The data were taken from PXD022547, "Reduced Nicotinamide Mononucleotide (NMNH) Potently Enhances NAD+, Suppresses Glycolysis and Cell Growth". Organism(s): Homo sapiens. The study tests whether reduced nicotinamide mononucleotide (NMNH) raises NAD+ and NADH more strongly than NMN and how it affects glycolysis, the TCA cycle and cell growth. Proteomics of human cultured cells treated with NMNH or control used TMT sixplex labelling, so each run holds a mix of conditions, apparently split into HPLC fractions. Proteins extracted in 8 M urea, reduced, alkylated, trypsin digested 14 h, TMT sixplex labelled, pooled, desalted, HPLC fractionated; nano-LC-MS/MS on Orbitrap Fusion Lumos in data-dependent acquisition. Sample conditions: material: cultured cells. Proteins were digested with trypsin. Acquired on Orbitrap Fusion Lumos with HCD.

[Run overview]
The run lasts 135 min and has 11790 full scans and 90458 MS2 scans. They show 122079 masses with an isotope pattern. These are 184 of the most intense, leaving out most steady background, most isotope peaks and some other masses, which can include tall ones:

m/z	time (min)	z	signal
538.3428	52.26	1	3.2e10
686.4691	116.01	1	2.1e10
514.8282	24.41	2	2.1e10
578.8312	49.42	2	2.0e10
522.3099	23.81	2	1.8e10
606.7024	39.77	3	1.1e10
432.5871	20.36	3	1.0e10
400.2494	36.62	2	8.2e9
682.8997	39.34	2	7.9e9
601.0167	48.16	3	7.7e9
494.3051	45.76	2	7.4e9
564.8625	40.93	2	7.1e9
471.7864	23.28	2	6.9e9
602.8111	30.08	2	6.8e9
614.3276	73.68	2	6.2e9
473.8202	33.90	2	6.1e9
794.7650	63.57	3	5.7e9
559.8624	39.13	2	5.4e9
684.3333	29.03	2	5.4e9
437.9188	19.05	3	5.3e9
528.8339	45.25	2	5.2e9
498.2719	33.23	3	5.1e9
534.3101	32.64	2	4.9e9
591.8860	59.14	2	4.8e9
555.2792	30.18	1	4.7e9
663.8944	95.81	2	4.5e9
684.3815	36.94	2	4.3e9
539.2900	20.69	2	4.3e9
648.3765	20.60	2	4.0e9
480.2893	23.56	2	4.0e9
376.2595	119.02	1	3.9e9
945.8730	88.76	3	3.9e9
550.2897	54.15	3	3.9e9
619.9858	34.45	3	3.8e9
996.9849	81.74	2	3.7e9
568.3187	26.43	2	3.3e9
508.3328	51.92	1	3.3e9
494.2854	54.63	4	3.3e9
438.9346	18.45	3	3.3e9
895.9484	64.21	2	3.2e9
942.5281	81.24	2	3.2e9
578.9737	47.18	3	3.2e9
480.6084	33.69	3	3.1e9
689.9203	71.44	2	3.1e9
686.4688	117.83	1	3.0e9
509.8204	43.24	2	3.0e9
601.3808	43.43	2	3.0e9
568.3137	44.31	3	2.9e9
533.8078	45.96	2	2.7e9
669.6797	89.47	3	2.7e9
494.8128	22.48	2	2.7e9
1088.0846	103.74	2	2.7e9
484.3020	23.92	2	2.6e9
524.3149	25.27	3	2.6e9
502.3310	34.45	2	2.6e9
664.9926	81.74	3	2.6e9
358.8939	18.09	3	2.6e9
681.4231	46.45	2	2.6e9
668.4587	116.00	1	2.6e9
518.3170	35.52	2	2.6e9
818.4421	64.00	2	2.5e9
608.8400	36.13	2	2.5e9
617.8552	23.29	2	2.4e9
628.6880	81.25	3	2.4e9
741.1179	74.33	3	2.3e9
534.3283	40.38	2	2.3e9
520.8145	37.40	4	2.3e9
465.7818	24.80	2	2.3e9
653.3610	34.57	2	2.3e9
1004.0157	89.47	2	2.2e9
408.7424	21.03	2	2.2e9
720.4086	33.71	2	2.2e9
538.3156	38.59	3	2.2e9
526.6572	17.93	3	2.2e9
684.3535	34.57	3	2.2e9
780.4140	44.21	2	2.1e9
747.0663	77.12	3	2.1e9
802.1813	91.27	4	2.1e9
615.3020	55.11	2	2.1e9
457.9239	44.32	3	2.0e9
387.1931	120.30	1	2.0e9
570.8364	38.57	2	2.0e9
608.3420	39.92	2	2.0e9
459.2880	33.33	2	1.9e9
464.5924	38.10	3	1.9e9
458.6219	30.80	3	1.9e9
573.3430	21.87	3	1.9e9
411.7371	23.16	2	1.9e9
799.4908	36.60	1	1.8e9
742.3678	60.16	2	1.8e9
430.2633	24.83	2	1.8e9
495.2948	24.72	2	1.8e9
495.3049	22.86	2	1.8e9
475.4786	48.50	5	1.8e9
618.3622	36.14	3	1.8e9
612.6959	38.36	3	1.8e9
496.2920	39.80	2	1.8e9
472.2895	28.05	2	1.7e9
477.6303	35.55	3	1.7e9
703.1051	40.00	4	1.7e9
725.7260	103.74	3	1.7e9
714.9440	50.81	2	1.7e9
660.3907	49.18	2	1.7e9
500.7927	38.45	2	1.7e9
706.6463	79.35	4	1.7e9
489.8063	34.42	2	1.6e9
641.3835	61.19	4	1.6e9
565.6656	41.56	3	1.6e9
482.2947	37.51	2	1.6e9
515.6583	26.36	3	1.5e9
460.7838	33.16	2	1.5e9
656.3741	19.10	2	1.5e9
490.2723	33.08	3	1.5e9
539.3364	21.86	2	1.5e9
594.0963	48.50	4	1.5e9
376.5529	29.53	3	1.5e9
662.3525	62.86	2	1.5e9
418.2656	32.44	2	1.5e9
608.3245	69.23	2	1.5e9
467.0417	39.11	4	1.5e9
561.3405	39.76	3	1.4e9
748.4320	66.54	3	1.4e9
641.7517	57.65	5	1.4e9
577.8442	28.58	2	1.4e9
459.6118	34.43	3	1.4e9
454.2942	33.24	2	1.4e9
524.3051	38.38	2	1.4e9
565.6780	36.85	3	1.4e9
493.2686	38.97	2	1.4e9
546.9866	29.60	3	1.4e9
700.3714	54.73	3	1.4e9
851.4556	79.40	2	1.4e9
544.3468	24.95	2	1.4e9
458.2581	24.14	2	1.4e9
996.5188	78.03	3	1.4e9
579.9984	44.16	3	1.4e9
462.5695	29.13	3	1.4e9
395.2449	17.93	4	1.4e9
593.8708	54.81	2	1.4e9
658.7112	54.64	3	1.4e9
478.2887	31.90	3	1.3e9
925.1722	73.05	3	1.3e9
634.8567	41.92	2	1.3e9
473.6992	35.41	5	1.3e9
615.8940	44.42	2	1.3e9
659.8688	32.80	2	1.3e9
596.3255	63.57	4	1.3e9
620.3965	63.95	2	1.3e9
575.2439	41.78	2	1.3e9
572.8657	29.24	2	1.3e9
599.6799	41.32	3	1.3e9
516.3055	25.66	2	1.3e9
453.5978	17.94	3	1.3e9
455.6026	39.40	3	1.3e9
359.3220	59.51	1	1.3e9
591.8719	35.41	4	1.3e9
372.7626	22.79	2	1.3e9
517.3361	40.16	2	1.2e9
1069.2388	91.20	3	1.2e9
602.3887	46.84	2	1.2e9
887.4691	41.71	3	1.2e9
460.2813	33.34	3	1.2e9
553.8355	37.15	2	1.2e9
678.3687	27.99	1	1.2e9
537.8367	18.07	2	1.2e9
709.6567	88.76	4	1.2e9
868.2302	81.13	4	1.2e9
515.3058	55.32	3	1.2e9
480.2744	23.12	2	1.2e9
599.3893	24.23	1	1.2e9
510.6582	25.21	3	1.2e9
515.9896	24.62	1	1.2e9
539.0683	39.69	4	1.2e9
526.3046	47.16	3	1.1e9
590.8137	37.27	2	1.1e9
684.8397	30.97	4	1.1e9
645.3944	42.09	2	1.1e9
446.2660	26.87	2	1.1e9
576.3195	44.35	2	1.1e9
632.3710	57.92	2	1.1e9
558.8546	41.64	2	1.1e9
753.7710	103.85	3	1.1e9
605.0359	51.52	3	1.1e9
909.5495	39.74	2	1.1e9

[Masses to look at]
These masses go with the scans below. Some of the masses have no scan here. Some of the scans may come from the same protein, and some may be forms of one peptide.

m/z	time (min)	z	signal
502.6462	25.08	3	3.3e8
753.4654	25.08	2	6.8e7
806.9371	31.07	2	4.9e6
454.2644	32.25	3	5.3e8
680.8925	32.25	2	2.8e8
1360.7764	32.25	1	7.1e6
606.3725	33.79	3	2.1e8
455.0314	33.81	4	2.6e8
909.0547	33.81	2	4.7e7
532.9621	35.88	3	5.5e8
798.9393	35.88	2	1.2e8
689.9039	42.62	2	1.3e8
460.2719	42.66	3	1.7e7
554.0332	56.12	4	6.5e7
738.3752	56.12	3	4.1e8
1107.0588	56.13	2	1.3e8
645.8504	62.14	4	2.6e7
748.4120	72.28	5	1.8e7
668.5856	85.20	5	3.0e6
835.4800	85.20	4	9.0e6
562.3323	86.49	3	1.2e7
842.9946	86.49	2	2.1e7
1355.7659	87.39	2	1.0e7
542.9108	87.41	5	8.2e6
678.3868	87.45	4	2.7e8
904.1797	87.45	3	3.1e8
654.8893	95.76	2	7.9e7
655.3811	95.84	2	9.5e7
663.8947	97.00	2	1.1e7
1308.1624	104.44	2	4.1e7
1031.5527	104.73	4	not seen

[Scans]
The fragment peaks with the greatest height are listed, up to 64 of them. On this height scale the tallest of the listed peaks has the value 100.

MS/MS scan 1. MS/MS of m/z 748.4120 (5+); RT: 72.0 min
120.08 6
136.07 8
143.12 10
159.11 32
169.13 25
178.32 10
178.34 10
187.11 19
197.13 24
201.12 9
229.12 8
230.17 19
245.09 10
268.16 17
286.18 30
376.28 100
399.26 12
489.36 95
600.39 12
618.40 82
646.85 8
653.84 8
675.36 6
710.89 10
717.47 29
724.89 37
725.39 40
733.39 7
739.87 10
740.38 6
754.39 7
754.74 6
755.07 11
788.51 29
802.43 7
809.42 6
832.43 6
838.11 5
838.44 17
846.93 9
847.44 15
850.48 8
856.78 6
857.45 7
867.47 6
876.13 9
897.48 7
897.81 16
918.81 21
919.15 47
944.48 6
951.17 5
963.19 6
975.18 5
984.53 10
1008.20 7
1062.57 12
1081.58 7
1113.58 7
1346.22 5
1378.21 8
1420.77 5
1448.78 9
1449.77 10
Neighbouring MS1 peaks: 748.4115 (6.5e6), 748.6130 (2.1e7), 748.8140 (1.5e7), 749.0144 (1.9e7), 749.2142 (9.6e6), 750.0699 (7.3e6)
Proposed peptide: SVVLMSHLGRPDGVPM[Oxidation]PDK[TMT6plex]YSLEPVAVELK[TMT6plex]
Conf.: almost certain
Annotated peaks:
376.28	y1
489.36	y2
618.40	y3
717.47	y4
788.51	y5
187.11	b2
286.18	b3
399.26	b4
754.39	b7
867.47	b8
646.85	b12²⁺
675.36	b13²⁺
1448.78	b14
724.89	b14²⁺
846.93	b16²⁺
754.74	b19³⁺
838.11	b21³⁺
918.81	b23³⁺
951.17	b24³⁺
600.39	y3-H2O
268.16	b3-H2O
159.11	a2
1420.77	a14
169.13	internal VP-CO
197.13	internal VP
201.12	internal SL
229.12	internal VE
245.09	internal PM[Oxidation]
136.07	imm. Y
230.17	cleaved tag
725.39	b14²⁺ isotope
755.07	b19³⁺ isotope
847.44	b16²⁺ isotope
919.15	b23³⁺ isotope
1449.77	b14 isotope

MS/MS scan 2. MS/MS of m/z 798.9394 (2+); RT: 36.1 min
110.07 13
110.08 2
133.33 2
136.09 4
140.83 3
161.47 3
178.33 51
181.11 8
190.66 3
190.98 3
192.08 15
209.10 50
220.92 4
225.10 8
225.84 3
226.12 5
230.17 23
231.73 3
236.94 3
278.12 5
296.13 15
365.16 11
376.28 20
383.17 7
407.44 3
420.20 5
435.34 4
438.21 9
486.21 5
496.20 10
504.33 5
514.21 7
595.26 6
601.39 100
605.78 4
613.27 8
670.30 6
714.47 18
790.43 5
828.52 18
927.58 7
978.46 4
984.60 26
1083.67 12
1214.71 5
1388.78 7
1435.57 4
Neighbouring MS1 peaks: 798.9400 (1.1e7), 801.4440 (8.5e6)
Proposed peptide: AHSSMVGVNLPQK[TMT6plex]
Conf.: almost certain
Annotated peaks:
376.28	y1
504.33	y2
601.39	y3
714.47	y4
828.52	y5
927.58	y6
984.60	y7
1083.67	y8
1214.71	y9
1388.78	y11
209.10	b2
296.13	b3
383.17	b4
514.21	b5
613.27	b6
670.30	b7
278.12	b3-H2O
365.16	b4-H2O
496.20	b5-H2O
595.26	b6-H2O
181.11	a2
790.43	precursor-NH3²⁺
225.10	internal HS
226.12	internal PQ
110.07	imm. H
230.17	cleaved tag

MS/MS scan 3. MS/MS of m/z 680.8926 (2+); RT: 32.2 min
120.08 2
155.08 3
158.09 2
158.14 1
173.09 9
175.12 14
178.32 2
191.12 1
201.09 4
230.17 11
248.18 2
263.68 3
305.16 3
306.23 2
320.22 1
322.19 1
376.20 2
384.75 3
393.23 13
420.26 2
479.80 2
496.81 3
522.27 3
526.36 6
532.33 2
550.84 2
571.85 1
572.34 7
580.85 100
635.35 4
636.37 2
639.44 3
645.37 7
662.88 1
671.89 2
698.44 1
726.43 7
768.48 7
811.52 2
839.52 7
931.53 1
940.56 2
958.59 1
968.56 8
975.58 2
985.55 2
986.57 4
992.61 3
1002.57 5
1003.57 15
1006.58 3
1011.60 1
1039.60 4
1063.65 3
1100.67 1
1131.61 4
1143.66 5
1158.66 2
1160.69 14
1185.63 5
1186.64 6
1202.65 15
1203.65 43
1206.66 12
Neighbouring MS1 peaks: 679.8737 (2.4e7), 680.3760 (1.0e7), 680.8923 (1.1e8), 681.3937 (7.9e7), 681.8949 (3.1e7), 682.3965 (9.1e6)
Proposed peptide: AEPAK[TMT6plex]IEAFR
Conf.: almost certain
Annotated peaks:
175.12	y1
322.19	y2
393.23	y3
522.27	y4
635.35	y5
992.61	y6
496.81	y6²⁺
1063.65	y7
532.33	y7²⁺
1160.69	y8
580.85	y8²⁺
645.37	y9²⁺
201.09	b2
726.43	b5
839.52	b6
420.26	b6²⁺
968.56	b7
1039.60	b8
158.09	y1-NH3
305.16	y2-NH3
376.20	y3-NH3
975.58	y6-NH3
1143.66	y8-NH3
571.85	y8-H2O²⁺
572.34	y8-NH3²⁺
636.37	y9-H2O²⁺
173.09	a2
698.44	a5
811.52	a6
940.56	a7
1011.60	a8
671.89	precursor-H2O²⁺
526.36	internal PAK[TMT6plex]
639.44	internal PAK[TMT6plex]I
768.48	internal PAK[TMT6plex]IE
120.08	imm. F
230.17	cleaved tag

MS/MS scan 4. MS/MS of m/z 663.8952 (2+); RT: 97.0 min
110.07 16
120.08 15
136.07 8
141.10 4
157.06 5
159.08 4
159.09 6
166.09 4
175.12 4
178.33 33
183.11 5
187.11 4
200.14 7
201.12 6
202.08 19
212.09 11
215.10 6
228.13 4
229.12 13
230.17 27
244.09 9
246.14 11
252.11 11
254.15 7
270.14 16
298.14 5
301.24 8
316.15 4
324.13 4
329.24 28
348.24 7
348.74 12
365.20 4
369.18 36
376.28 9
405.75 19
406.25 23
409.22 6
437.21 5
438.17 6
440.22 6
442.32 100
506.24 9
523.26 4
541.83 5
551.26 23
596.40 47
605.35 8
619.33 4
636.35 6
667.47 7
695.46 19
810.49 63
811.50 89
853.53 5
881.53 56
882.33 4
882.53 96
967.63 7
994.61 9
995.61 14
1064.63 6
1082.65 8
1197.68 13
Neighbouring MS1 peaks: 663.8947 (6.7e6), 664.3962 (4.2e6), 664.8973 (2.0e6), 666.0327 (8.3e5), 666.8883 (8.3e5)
Proposed peptide: [TMT6plex]-VLPGVDALSNI
Conf.: almost certain
Annotated peaks:
246.14	y2
329.24	b1
442.32	b2
596.40	b4
695.46	b5
810.49	b6
881.53	b7
994.61	b8
228.13	y2-H2O
229.12	y2-NH3
316.15	y3-NH3
301.24	a1
667.47	a5
853.53	a7
254.15	internal PGV
369.18	internal PGVD
440.22	internal PGVDA
230.17	cleaved tag

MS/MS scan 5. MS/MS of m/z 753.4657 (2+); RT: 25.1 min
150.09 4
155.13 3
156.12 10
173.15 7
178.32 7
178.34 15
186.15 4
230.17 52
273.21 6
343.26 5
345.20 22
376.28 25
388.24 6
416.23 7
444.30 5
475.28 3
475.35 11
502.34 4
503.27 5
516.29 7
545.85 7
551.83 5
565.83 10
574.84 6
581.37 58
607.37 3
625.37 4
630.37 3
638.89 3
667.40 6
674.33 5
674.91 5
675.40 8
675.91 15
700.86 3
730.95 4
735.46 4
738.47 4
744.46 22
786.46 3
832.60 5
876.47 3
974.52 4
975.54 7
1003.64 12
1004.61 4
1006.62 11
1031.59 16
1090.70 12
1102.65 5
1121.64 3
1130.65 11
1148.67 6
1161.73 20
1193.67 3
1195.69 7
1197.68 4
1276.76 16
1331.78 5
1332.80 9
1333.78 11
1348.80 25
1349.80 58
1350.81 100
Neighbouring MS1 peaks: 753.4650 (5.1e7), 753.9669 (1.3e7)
Proposed peptide: [TMT6plex]-DASGNK[TMT6plex]VK[TMT6plex]
Conf.: almost certain
Annotated peaks:
376.28	y1
475.35	y2
832.60	y3
502.34	y5²⁺
1090.70	y6
545.85	y6²⁺
1161.73	y7
581.37	y7²⁺
345.20	b1
416.23	b2
503.27	b3
674.33	b5
1031.59	b6
516.29	b6²⁺
1130.65	b7
565.83	b7²⁺
388.24	a2
475.28	a3
744.46	precursor-H2O²⁺
230.17	cleaved tag

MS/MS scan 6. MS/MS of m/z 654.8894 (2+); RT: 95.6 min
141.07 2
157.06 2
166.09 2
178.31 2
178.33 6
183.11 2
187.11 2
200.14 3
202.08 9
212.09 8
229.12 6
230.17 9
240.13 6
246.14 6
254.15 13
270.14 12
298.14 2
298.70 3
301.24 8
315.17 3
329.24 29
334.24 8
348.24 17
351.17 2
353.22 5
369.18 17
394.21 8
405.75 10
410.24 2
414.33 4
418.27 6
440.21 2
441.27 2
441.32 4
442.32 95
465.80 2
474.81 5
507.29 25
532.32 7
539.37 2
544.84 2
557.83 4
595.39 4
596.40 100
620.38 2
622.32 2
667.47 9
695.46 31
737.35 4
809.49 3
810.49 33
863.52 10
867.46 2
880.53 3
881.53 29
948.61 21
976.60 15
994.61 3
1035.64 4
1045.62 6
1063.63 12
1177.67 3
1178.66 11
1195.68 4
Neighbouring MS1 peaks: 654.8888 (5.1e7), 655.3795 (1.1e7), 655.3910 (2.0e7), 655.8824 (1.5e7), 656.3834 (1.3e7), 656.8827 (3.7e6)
Compared with scan 4, the neutral mass is about 18.01 Da lighter. Shared peaks include that scan's b1, b2, b4, b5, b6, b7, b8 and y2.
Proposed peptide: [TMT6plex]-VLPGVDALS[Dehydrated]NI
Conf.: highly likely
Annotated peaks:
246.14	y2
315.17	y3
867.46	y9
329.24	b1
442.32	b2
539.37	b3
596.40	b4
695.46	b5
810.49	b6
881.53	b7
994.61	b8
1063.63	b9
1177.67	b10
229.12	y2-NH3
298.14	y3-NH3
410.24	y4-H2O
863.52	b7-H2O
976.60	b8-H2O
1045.62	b9-H2O
301.24	a1
414.33	a2
667.47	a5
1035.64	a9
183.11	internal LS[Dehydrated]
254.15	internal PGV
369.18	internal PGVD
440.21	internal PGVDA
230.17	cleaved tag

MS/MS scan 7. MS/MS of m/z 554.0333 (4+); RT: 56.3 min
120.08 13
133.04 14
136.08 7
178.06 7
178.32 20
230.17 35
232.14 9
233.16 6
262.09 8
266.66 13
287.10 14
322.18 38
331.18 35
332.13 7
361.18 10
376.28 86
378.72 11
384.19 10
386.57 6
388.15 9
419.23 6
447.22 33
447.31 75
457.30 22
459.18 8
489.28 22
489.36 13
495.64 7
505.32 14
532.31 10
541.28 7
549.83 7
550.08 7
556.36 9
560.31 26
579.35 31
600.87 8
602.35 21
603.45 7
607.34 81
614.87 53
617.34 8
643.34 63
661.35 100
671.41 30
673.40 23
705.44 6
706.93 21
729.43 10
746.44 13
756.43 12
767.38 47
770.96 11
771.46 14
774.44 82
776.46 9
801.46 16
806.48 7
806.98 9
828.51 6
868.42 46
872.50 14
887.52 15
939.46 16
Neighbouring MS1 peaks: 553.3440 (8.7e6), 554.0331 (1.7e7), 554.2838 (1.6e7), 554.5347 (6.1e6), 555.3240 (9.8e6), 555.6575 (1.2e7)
Proposed peptide: [TMT6plex]-GC[Carbamidomethyl]ITIIGGGDTATC[Carbamidomethyl]C[Carbamidomethyl]AK[TMT6plex]
Conf.: almost certain
Annotated peaks:
376.28	y1
447.31	y2
607.34	y3
767.38	y4
384.19	y4²⁺
868.42	y5
939.46	y6
447.22	b2
560.31	b3
661.35	b4
774.44	b5
887.52	b6
643.34	b4-H2O
756.43	b5-H2O
419.23	a2
532.31	a3
746.44	a5
262.09	internal TC[Carbamidomethyl]
287.10	internal GGGD
133.04	imm. C(cam)
230.17	cleaved tag

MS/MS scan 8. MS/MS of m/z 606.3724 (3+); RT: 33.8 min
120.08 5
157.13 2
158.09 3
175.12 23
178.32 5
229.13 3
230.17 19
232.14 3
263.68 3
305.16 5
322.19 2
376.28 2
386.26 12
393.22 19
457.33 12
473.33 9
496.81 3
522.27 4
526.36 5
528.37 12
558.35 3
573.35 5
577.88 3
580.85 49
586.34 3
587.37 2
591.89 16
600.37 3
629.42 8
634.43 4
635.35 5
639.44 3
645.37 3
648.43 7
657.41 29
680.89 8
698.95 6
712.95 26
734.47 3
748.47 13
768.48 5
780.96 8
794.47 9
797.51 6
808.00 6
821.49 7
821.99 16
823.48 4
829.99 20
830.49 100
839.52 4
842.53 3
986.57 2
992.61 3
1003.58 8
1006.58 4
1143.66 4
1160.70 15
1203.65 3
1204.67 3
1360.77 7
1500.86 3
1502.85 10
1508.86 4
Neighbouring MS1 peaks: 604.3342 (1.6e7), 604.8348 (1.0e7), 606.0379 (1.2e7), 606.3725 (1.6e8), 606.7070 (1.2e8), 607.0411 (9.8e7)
Compared with scan 3, the neutral mass is about 456.32 Da heavier. Recurring here: that scan's y3, y4, y5, y6, y6²⁺, y8, y8²⁺ and y9²⁺. Moved by the same mass, divided by the ion's charge: that scan's b2 to 657.41 (b4 here), b6²⁺ to 648.43 (b8²⁺ here).
Proposed peptide: VK[TMT6plex]AEPAK[TMT6plex]IEAFR
Conf.: almost certain
Annotated peaks:
175.12	y1
322.19	y2
393.22	y3
522.27	y4
635.35	y5
992.61	y6
496.81	y6²⁺
1160.70	y8
580.85	y8²⁺
645.37	y9²⁺
1360.77	y10
680.89	y10²⁺
573.35	y11³⁺
457.33	b2
528.37	b3
657.41	b4
591.89	b7²⁺
648.43	b8²⁺
712.95	b9²⁺
748.47	b10²⁺
158.09	y1-NH3
305.16	y2-NH3
1143.66	y8-NH3
629.42	a4
600.37	precursor-H2O³⁺
526.36	internal PAK[TMT6plex]
558.35	internal K[TMT6plex]AE
639.44	internal PAK[TMT6plex]I
768.48	internal PAK[TMT6plex]IE
839.52	internal PAK[TMT6plex]IEA
120.08	imm. F
230.17	cleaved tag

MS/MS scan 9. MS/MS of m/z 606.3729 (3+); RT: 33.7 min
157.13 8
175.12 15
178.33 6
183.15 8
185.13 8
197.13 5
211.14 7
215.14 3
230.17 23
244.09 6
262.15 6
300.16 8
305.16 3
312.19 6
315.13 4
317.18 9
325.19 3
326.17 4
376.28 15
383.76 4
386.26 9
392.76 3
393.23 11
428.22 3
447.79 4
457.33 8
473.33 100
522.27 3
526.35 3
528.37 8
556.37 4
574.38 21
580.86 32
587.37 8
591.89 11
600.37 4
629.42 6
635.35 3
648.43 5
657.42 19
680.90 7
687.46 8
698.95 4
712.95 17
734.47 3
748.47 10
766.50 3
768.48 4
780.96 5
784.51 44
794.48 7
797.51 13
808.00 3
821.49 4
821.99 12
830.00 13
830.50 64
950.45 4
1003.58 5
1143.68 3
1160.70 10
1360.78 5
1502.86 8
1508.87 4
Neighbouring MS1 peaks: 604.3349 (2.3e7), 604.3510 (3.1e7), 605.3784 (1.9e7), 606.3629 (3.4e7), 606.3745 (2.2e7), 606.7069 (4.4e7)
The same precursor as scan 8 and at about the same time. The peaks in common include scan 8's y1, y3, y4, y5, y8, y8²⁺, y10 and y10²⁺.
Proposed peptide: VK[TMT6plex]AEPAK[TMT6plex]IEAFR
Conf.: almost certain
Annotated peaks:
175.12	y1
393.23	y3
522.27	y4
635.35	y5
1160.70	y8
580.86	y8²⁺
1360.78	y10
680.90	y10²⁺
457.33	b2
528.37	b3
657.42	b4
591.89	b7²⁺
648.43	b8²⁺
712.95	b9²⁺
748.47	b10²⁺
305.16	y2-NH3
1143.68	y8-NH3
629.42	a4
600.37	precursor-H2O³⁺
526.35	internal PAK[TMT6plex]
768.48	internal PAK[TMT6plex]IE
230.17	cleaved tag

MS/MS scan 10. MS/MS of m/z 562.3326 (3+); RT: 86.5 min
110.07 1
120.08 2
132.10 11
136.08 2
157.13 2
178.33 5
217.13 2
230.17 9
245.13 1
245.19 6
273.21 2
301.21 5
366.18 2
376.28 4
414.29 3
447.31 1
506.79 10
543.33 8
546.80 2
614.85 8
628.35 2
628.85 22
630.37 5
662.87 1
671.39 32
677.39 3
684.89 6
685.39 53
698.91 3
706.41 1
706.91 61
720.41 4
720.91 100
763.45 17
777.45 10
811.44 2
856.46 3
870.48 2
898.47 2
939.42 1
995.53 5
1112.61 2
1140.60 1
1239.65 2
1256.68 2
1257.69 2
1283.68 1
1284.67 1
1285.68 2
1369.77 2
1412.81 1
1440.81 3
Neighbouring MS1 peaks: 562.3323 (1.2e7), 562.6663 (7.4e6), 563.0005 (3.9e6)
Proposed peptide: [TMT6plex]-ALESPERPFLAIL
Conf.: almost certain
Annotated peaks:
132.10	y1
245.19	y2
301.21	b1
414.29	b2
543.33	b3
630.37	b4
856.46	b6
506.79	b7²⁺
1256.68	b9
628.85	b9²⁺
1369.77	b10
685.39	b10²⁺
1440.81	b11
720.91	b11²⁺
777.45	b12²⁺
995.53	b7-NH3
546.80	b8-NH3²⁺
1239.65	b9-NH3
273.21	a1
1412.81	a11
217.13	internal PF-CO
245.13	internal PF
120.08	imm. F
230.17	cleaved tag
1257.69	b9 isotope

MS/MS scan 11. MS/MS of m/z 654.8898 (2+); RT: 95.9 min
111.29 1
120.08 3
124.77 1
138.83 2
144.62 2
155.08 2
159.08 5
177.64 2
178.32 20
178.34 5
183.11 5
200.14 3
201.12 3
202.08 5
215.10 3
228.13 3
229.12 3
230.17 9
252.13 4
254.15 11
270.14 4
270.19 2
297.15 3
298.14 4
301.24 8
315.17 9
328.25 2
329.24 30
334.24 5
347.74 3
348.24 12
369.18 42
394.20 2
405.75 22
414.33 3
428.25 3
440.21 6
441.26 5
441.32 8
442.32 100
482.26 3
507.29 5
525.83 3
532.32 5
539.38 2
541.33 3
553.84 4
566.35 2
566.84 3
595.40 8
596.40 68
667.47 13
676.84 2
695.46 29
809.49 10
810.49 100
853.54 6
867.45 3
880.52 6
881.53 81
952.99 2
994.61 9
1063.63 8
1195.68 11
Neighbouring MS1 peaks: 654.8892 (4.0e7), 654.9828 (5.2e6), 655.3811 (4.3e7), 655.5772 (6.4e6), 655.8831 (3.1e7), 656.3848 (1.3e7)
The same neutral mass and time as scan 6, whose b4, b5, b6, b7, b8, b9, y3 and y9 are here too. So this is probably the same peptide, though this scan can't settle it alone.
Proposed peptide: unidentified

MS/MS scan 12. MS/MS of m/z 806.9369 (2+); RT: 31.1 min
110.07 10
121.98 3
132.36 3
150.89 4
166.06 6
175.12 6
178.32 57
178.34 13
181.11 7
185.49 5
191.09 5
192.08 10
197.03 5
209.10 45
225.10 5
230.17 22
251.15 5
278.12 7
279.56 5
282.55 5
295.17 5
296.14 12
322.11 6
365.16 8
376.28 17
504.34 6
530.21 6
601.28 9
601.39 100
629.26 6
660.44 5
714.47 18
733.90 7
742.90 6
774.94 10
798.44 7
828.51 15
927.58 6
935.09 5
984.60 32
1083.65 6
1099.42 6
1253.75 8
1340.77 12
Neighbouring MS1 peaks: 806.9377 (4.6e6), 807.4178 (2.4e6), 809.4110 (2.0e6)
Compared with scan 2, this peptide measures about 16.00 Da heavier. Recurring here: scan 2's y1, y2, y3, y4, y5, y6, y7 and y8. Moved by the same mass: that scan's b5 to 530.21, b6 to 629.26.
Proposed peptide: AHSSM[Oxidation]VGVNLPQK[TMT6plex]
Conf.: almost certain
Annotated peaks:
376.28	y1
504.34	y2
601.39	y3
714.47	y4
828.51	y5
927.58	y6
984.60	y7
1083.65	y8
209.10	b2
296.14	b3
530.21	b5
629.26	b6
1253.75	y10-CH4SO
1340.77	y11-CH4SO
278.12	b3-H2O
365.16	b4-H2O
181.11	a2
601.28	a6
774.94	precursor-CH4SO²⁺
798.44	precursor-NH3²⁺
225.10	internal HS
110.07	imm. H
230.17	cleaved tag

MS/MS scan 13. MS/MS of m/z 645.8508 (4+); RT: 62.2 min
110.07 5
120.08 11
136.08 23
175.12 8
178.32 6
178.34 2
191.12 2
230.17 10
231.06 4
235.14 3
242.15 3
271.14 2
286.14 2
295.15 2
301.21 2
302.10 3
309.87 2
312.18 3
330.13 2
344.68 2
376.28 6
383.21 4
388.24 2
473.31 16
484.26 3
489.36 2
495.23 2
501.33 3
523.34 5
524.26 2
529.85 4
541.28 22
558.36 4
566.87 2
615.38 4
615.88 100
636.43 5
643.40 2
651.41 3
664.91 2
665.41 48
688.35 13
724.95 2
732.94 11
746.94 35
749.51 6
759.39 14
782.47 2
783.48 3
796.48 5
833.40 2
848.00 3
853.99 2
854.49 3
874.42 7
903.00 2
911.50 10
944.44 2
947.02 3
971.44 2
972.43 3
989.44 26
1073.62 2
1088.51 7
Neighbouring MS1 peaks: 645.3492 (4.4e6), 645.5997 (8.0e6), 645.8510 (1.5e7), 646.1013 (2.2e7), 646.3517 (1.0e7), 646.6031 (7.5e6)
Proposed peptide: [TMT6plex]-ASLSK[TMT6plex]LGDVYVN[Deamidated]DAFGTAHR
Conf.: almost certain
Annotated peaks:
175.12	y1
312.18	y2
383.21	y3
484.26	y4
541.28	y5
271.14	y5²⁺
688.35	y6
344.68	y6²⁺
759.39	y7
874.42	y8
989.44	y9
495.23	y9²⁺
1088.51	y10
301.21	b1
388.24	b2
501.33	b3
473.31	b5²⁺
529.85	b6²⁺
558.36	b7²⁺
615.88	b8²⁺
665.41	b9²⁺
746.94	b10²⁺
796.48	b11²⁺
853.99	b12²⁺
911.50	b13²⁺
947.02	b14²⁺
295.15	y2-NH3
524.26	y5-NH3
971.44	y9-H2O
231.06	internal N[Deamidated]D
286.14	internal LGD
302.10	internal N[Deamidated]DA
330.13	internal VN[Deamidated]D
643.40	internal K[TMT6plex]LGD
110.07	imm. H
120.08	imm. F
136.08	imm. Y
230.17	cleaved tag
854.49	b12²⁺ isotope

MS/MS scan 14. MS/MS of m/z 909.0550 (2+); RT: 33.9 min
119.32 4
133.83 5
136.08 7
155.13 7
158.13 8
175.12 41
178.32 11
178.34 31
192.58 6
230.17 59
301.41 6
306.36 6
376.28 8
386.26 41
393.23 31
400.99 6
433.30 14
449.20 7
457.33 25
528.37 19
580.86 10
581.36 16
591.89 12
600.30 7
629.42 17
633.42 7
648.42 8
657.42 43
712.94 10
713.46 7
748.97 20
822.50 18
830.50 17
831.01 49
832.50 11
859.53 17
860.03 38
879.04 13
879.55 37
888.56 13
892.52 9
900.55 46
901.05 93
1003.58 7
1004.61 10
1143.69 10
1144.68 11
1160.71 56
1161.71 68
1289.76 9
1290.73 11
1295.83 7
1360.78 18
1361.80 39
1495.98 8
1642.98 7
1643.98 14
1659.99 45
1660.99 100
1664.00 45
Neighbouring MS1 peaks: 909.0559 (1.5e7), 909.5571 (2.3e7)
Same neutral mass as scan 8, in a different charge state and at about the same time. Recurring here: that scan's b7²⁺, b8²⁺, b9²⁺, y1, y3, y8, y8²⁺ and y10.
Proposed peptide: VK[TMT6plex]AEPAK[TMT6plex]IEAFR
Conf.: almost certain
Annotated peaks:
175.12	y1
393.23	y3
1160.71	y8
580.86	y8²⁺
1289.76	y9
1360.78	y10
859.53	y11²⁺
457.33	b2
528.37	b3
657.42	b4
591.89	b7²⁺
648.42	b8²⁺
712.94	b9²⁺
1642.98	b11
1143.69	y8-NH3
629.42	a4
900.55	precursor-NH3²⁺
230.17	cleaved tag
901.05	precursor-NH3²⁺ isotope
1144.68	y8-NH3 isotope
1161.71	y8 isotope
1643.98	b11 isotope

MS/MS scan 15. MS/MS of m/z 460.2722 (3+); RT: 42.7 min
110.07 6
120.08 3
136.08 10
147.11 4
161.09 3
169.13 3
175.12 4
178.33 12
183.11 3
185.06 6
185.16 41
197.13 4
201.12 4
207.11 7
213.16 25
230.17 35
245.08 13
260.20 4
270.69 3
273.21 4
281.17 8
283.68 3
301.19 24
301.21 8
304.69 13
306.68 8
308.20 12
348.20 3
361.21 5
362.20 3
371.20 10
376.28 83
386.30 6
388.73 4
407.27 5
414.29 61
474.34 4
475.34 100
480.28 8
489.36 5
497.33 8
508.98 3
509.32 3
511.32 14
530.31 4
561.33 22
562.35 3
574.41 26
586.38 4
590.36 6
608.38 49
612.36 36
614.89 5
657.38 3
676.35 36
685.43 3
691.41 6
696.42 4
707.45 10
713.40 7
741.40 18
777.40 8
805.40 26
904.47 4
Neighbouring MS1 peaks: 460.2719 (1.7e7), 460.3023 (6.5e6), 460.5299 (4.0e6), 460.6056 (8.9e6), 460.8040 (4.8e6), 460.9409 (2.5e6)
Proposed peptide: [TMT6plex]-ALM[Oxidation]DEVVK[TMT6plex]
Conf.: almost certain
Annotated peaks:
376.28	y1
475.34	y2
574.41	y3
414.29	b2
561.33	b3
676.35	b4
805.40	b5
904.47	b6
497.33	b3-CH4SO
612.36	b4-CH4SO
741.40	b5-CH4SO
273.21	a1
386.30	a2
777.40	a5
245.08	internal DE
230.17	cleaved tag

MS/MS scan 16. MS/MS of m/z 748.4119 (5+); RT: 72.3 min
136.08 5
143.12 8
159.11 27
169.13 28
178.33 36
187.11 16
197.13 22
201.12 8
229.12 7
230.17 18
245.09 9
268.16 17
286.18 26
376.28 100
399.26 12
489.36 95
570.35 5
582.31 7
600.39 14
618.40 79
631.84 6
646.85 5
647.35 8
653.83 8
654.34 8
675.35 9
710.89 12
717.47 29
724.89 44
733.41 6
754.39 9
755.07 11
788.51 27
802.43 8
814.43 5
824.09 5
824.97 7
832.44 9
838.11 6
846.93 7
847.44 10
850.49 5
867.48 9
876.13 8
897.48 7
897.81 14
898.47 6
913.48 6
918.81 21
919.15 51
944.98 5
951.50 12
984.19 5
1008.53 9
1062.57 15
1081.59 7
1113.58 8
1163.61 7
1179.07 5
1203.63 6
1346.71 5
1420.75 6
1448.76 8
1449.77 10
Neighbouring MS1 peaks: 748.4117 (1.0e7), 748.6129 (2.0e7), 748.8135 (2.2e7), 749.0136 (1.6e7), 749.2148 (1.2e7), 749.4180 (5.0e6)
The same precursor as scan 1 and at about the same time. Shared peaks include scan 1's b16²⁺, b21³⁺, b23³⁺, y1, y2, y3, y4 and y5.
Proposed peptide: SVVLMSHLGRPDGVPM[Oxidation]PDK[TMT6plex]YSLEPVAVELK[TMT6plex]
Conf.: highly likely
Annotated peaks:
376.28	y1
489.36	y2
618.40	y3
717.47	y4
788.51	y5
187.11	b2
286.18	b3
399.26	b4
754.39	b7
867.48	b8
646.85	b12²⁺
675.35	b13²⁺
1448.76	b14
724.89	b14²⁺
846.93	b16²⁺
838.11	b21³⁺
918.81	b23³⁺
984.19	b25³⁺
600.39	y3-H2O
268.16	b3-H2O
159.11	a2
169.13	internal VP-CO
197.13	internal VP
201.12	internal SL
229.12	internal VE
245.09	internal PM[Oxidation]
570.35	internal PDK[TMT6plex]
733.41	internal PDK[TMT6plex]Y
814.43	internal PM[Oxidation]PDK[TMT6plex]
136.08	imm. Y
230.17	cleaved tag
847.44	b16²⁺ isotope
919.15	b23³⁺ isotope
1449.77	b14 isotope

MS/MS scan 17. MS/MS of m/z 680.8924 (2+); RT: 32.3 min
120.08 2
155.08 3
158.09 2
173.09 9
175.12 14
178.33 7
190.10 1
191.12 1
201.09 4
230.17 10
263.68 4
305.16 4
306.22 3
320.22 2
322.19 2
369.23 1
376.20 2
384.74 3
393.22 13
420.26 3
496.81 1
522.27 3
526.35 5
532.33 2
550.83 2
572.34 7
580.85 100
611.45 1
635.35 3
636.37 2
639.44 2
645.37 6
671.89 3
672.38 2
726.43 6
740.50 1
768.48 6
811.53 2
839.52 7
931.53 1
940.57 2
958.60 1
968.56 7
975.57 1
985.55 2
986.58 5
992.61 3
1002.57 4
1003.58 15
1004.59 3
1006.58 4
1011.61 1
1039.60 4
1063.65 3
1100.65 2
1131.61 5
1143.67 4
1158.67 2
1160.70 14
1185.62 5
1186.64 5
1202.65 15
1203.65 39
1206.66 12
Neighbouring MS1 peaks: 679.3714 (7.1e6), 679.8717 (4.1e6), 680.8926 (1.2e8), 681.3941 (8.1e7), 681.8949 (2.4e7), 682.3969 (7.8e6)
The same precursor as scan 3 and at about the same time. The peaks in common include that scan's y5, y6, y6²⁺, y7, y7²⁺, y8, y8²⁺ and y9²⁺.
Proposed peptide: AEPAK[TMT6plex]IEAFR
Conf.: almost certain
Annotated peaks:
175.12	y1
322.19	y2
393.22	y3
522.27	y4
635.35	y5
992.61	y6
496.81	y6²⁺
1063.65	y7
532.33	y7²⁺
1160.70	y8
580.85	y8²⁺
645.37	y9²⁺
201.09	b2
726.43	b5
839.52	b6
420.26	b6²⁺
968.56	b7
1039.60	b8
158.09	y1-NH3
305.16	y2-NH3
376.20	y3-NH3
1143.67	y8-NH3
572.34	y8-NH3²⁺
636.37	y9-H2O²⁺
173.09	a2
1011.61	a8
671.89	precursor-H2O²⁺
672.38	precursor-NH3²⁺
526.35	internal PAK[TMT6plex]
639.44	internal PAK[TMT6plex]I
768.48	internal PAK[TMT6plex]IE
120.08	imm. F
230.17	cleaved tag

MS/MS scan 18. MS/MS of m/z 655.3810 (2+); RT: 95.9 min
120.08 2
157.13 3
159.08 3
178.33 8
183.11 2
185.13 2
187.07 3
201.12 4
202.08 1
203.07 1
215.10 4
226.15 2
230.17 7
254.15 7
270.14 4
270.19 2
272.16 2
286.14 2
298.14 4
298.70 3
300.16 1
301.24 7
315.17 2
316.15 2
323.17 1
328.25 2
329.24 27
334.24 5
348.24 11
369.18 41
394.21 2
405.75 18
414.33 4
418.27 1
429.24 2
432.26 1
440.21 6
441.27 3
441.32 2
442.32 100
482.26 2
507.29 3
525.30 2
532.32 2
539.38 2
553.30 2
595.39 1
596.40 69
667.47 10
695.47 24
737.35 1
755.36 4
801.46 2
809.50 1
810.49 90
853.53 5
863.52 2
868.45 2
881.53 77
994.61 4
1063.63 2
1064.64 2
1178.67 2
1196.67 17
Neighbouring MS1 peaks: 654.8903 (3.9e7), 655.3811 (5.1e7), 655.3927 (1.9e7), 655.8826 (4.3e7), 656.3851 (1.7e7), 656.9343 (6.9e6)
Compared with scan 4, the neutral mass is about 17.03 Da lighter. Recurring here: scan 4's b1, b2, b4, b5, b6, b7 and b8.
Proposed peptide: [TMT6plex]-VLPGVDALSN[Ammonia-loss]I
Conf.: more likely than not
Annotated peaks:
316.15	y3
429.24	y4
868.45	y9
329.24	b1
442.32	b2
539.38	b3
596.40	b4
695.47	b5
810.49	b6
881.53	b7
994.61	b8
1178.67	b10
298.14	y3-H2O
482.26	y5-H2O
863.52	b7-H2O
1063.63	b9-H2O
301.24	a1
414.33	a2
667.47	a5
853.53	a7
157.13	internal AL-CO
159.08	internal DA-CO
183.11	internal LS-H2O
185.13	internal AL
187.07	internal DA
201.12	internal LS
215.10	internal VD
254.15	internal PGV
272.16	internal ALS
286.14	internal VDA
300.16	internal DAL
369.18	internal PGVD
440.21	internal PGVDA
553.30	internal PGVDAL
230.17	cleaved tag

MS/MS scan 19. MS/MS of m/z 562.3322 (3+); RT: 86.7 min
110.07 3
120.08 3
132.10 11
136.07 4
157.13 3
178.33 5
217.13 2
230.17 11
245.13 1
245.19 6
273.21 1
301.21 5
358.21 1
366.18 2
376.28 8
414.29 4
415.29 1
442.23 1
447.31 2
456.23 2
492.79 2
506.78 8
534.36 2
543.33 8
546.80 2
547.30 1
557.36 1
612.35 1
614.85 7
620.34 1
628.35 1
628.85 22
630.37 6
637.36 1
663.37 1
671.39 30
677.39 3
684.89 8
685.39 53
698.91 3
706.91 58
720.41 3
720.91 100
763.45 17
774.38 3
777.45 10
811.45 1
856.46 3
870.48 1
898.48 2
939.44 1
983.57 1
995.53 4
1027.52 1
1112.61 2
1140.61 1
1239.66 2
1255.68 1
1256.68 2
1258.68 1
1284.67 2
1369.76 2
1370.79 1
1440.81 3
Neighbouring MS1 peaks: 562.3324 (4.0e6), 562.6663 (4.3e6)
Same precursor as scan 10 and at about the same time. The peaks in common include that scan's b9²⁺, b10, b10²⁺, b11, b11²⁺, b12²⁺, y1 and y2.
Proposed peptide: [TMT6plex]-ALESPERPFLAIL
Conf.: almost certain
Annotated peaks:
132.10	y1
245.19	y2
301.21	b1
414.29	b2
543.33	b3
630.37	b4
856.46	b6
506.78	b7²⁺
1256.68	b9
628.85	b9²⁺
1369.76	b10
685.39	b10²⁺
1440.81	b11
720.91	b11²⁺
777.45	b12²⁺
612.35	b4-H2O
995.53	b7-NH3
546.80	b8-NH3²⁺
1239.66	b9-NH3
620.34	b9-NH3²⁺
273.21	a1
217.13	internal PF-CO
245.13	internal PF
358.21	internal PFL
120.08	imm. F
230.17	cleaved tag

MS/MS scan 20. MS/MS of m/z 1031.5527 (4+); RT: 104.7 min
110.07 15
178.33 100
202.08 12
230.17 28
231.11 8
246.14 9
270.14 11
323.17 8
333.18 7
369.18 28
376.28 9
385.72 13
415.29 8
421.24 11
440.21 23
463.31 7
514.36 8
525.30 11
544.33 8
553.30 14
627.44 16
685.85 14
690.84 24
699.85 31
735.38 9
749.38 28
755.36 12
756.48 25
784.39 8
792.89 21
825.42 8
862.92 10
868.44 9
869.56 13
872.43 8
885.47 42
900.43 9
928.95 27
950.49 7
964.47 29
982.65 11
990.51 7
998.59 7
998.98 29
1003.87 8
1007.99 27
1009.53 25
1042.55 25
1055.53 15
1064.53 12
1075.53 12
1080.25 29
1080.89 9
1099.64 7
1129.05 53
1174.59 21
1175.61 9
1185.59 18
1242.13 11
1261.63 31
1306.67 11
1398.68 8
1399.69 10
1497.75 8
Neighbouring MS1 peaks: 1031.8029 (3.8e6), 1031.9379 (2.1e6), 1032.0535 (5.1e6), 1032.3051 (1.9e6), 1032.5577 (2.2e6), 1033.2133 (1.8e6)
Proposed peptide: [TMT6plex]-WNTEDK[Lactyl]VSHVSTGGGASLELLEGK[TMT6plex]VLPGVDALSNI
Conf.: about even
Annotated peaks:
246.14	y2
333.18	y3
885.47	y9
998.59	y17²⁺
1075.53	b6
1174.59	b7
1261.63	b8
1398.68	b9
699.85	b9²⁺
1497.75	b10
749.38	b10²⁺
792.89	b11²⁺
900.43	b14²⁺
928.95	b15²⁺
964.47	b16²⁺
1007.99	b17²⁺
1064.53	b18²⁺
1129.05	b19²⁺
1185.59	b20²⁺
1242.13	b21²⁺
1306.67	b22²⁺
1009.53	b24³⁺
1042.55	b25³⁺
1080.25	b26³⁺
868.44	y9-NH3
690.84	b9-H2O²⁺
784.39	b11-NH3²⁺
862.92	b13-H2O²⁺
998.98	b17-H2O²⁺
1055.53	b18-H2O²⁺
202.08	internal SN
369.18	internal PGVD
415.29	internal GK[TMT6plex]
440.21	internal PGVDA
514.36	internal GK[TMT6plex]V
544.33	internal EGK[TMT6plex]
553.30	internal PGVDAL
627.44	internal GK[TMT6plex]VL
110.07	imm. H
230.17	cleaved tag
1399.69	b9 isotope

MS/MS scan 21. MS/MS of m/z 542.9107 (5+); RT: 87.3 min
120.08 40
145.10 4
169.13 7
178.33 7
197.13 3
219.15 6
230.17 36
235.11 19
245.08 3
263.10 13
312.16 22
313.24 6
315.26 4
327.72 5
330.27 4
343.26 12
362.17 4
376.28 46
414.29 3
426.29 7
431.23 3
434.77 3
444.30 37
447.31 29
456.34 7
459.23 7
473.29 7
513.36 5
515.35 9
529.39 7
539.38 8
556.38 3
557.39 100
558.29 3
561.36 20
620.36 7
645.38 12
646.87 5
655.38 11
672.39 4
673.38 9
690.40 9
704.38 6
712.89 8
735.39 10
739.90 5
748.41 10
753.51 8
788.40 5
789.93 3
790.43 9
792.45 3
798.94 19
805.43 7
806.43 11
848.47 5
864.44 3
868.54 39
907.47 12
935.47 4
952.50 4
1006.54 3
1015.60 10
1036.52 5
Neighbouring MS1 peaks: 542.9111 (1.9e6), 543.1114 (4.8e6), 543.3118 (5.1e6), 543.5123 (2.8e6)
Proposed peptide: [TMT6plex]-ITLPVDFVTADK[TMT6plex]FDENAK[TMT6plex]
Conf.: almost certain
Annotated peaks:
376.28	y1
447.31	y2
561.36	y3
690.40	y4
805.43	y5
952.50	y6
655.38	y7²⁺
712.89	y8²⁺
748.41	y9²⁺
798.94	y10²⁺
848.47	y11²⁺
343.26	b1
444.30	b2
557.39	b3
753.51	b5
868.54	b6
1015.60	b7
672.39	y4-H2O
673.38	y4-NH3
788.40	y5-NH3
935.47	y6-NH3
646.87	y7-NH3²⁺
704.38	y8-NH3²⁺
739.90	y9-NH3²⁺
789.93	y10-H2O²⁺
790.43	y10-NH3²⁺
426.29	b2-H2O
539.38	b3-H2O
315.26	a1
529.39	a3
169.13	internal PV-CO
197.13	internal PV
235.11	internal DF-CO
245.08	internal DE
263.10	internal DF
312.16	internal PVD
362.17	internal VDF
459.23	internal PVDF
473.29	internal DK[TMT6plex]
558.29	internal PVDFV
620.36	internal DK[TMT6plex]F
645.38	internal TADK[TMT6plex]
735.39	internal DK[TMT6plex]FD
120.08	imm. F
230.17	cleaved tag

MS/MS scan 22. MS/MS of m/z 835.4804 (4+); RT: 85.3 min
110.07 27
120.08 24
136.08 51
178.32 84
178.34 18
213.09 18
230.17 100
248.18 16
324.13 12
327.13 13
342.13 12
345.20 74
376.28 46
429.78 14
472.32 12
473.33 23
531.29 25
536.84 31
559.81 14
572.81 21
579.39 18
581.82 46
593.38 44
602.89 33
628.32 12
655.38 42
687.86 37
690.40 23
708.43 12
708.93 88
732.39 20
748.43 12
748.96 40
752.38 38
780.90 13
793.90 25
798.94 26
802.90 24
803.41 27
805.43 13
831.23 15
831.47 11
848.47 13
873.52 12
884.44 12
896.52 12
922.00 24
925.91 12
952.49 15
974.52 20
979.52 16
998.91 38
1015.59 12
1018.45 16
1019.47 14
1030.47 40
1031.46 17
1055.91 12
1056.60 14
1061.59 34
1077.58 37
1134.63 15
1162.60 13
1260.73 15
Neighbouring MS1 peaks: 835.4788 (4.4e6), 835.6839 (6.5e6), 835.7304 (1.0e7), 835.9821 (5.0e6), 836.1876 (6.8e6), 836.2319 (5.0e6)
Compared with scan 21, this peptide measures about 628.38 Da heavier. Shared peaks include that scan's y1, y4, y5, y6, y7²⁺, y10²⁺ and y11²⁺.
Proposed peptide: [TMT6plex]-N[Deamidated]GVK[TMT6plex]ITLPVDFVTADK[TMT6plex]FDENAK[TMT6plex]
Conf.: almost certain
Annotated peaks:
376.28	y1
690.40	y4
805.43	y5
952.49	y6
655.38	y7²⁺
798.94	y10²⁺
848.47	y11²⁺
922.00	y12²⁺
979.52	y13²⁺
1077.58	y15²⁺
998.91	y21³⁺
345.20	b1
429.78	b4²⁺
536.84	b6²⁺
593.38	b7²⁺
748.96	b10²⁺
1015.59	b15²⁺
120.08	imm. F
230.17	cleaved tag

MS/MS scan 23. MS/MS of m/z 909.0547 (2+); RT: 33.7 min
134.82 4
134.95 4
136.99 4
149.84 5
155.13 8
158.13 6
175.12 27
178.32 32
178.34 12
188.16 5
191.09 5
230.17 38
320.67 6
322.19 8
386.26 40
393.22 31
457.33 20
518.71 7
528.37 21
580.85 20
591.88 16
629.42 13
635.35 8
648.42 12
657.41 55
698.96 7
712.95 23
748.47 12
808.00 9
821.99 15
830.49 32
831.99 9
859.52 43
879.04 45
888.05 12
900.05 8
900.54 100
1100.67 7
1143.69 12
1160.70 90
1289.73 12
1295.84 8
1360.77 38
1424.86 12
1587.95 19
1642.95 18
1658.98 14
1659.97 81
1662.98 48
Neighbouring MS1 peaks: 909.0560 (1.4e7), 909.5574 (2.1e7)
The same neutral mass as scan 8, at another charge and at about the same time. The peaks in common include scan 8's b10²⁺, y1, y2, y3, y5, y8, y8²⁺ and y10.
Proposed peptide: VK[TMT6plex]AEPAK[TMT6plex]IEAFR
Conf.: almost certain
Annotated peaks:
175.12	y1
322.19	y2
393.22	y3
635.35	y5
1160.70	y8
580.85	y8²⁺
1289.73	y9
1360.77	y10
859.52	y11²⁺
457.33	b2
528.37	b3
657.41	b4
591.88	b7²⁺
1295.84	b8
648.42	b8²⁺
712.95	b9²⁺
748.47	b10²⁺
821.99	b11²⁺
1143.69	y8-NH3
629.42	a4
900.05	precursor-H2O²⁺
900.54	precursor-NH3²⁺
230.17	cleaved tag

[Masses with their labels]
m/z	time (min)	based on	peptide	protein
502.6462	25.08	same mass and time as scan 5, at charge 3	[TMT6plex]-DASGNK[TMT6plex]VK[TMT6plex]	PGK1
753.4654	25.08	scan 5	[TMT6plex]-DASGNK[TMT6plex]VK[TMT6plex]	PGK1
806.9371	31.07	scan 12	AHSSM[Oxidation]VGVNLPQK[TMT6plex]	PGK1
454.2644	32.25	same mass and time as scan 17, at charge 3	AEPAK[TMT6plex]IEAFR	PGK1
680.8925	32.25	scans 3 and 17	AEPAK[TMT6plex]IEAFR	PGK1
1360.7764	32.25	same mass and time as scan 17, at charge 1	AEPAK[TMT6plex]IEAFR	PGK1
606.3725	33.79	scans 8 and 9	VK[TMT6plex]AEPAK[TMT6plex]IEAFR	PGK1
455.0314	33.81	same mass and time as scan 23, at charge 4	VK[TMT6plex]AEPAK[TMT6plex]IEAFR	PGK1
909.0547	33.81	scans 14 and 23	VK[TMT6plex]AEPAK[TMT6plex]IEAFR	PGK1
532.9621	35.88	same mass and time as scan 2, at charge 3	AHSSMVGVNLPQK[TMT6plex]	PGK1
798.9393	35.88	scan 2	AHSSMVGVNLPQK[TMT6plex]	PGK1
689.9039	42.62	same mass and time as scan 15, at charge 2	[TMT6plex]-ALM[Oxidation]DEVVK[TMT6plex]	PGK1
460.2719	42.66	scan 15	[TMT6plex]-ALM[Oxidation]DEVVK[TMT6plex]	PGK1
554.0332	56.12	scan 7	[TMT6plex]-GC[Carbamidomethyl]ITIIGGGDTATC[Carbamidomethyl]C[Carbamidomethyl]AK[TMT6plex]	PGK1
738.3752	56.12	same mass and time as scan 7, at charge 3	[TMT6plex]-GC[Carbamidomethyl]ITIIGGGDTATC[Carbamidomethyl]C[Carbamidomethyl]AK[TMT6plex]	PGK1
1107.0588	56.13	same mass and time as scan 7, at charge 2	[TMT6plex]-GC[Carbamidomethyl]ITIIGGGDTATC[Carbamidomethyl]C[Carbamidomethyl]AK[TMT6plex]	PGK1
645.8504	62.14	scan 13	[TMT6plex]-ASLSK[TMT6plex]LGDVYVN[Deamidated]DAFGTAHR	PGK1 (or a close relative)
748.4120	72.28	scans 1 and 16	SVVLMSHLGRPDGVPM[Oxidation]PDK[TMT6plex]YSLEPVAVELK[TMT6plex]	PGK1
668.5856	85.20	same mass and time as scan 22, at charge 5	[TMT6plex]-N[Deamidated]GVK[TMT6plex]ITLPVDFVTADK[TMT6plex]FDENAK[TMT6plex]	PGK1
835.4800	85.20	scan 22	[TMT6plex]-N[Deamidated]GVK[TMT6plex]ITLPVDFVTADK[TMT6plex]FDENAK[TMT6plex]	PGK1
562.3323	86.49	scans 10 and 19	[TMT6plex]-ALESPERPFLAIL	PGK1
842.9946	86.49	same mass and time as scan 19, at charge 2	[TMT6plex]-ALESPERPFLAIL	PGK1
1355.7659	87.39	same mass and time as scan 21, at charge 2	[TMT6plex]-ITLPVDFVTADK[TMT6plex]FDENAK[TMT6plex]	PGK1
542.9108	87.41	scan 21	[TMT6plex]-ITLPVDFVTADK[TMT6plex]FDENAK[TMT6plex]	PGK1
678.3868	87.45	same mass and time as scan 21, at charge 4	[TMT6plex]-ITLPVDFVTADK[TMT6plex]FDENAK[TMT6plex]	PGK1
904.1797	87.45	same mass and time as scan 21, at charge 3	[TMT6plex]-ITLPVDFVTADK[TMT6plex]FDENAK[TMT6plex]	PGK1
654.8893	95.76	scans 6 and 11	[TMT6plex]-VLPGVDALS[Dehydrated]NI	PGK1
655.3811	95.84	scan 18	[TMT6plex]-VLPGVDALSN[Ammonia-loss]I (uncertain)	PGK1, if the peptide is right
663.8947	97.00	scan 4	[TMT6plex]-VLPGVDALSNI	PGK1
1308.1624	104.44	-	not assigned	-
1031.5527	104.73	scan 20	[TMT6plex]-WNTEDK[Lactyl]VSHVSTGGGASLELLEGK[TMT6plex]VLPGVDALSNI (only a guess)	PGK1, if the peptide is right

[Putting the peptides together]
- Scans 1, 2, 3, 4, 5, 6, 7, 8, 9, 10, 12, 13, 14, 15, 16, 17, 19, 21, 22 and 23: 12 peptides of Phosphoglycerate kinase 1 (PGK1, P00558). These scans cover residues 57-86, 134-184, 200-212, 276-297, 354-361, 366-382 and 407-417 of its 417 residues. 1 of the peptides could also come from a close relative. Scans 18 and 20 may belong here too.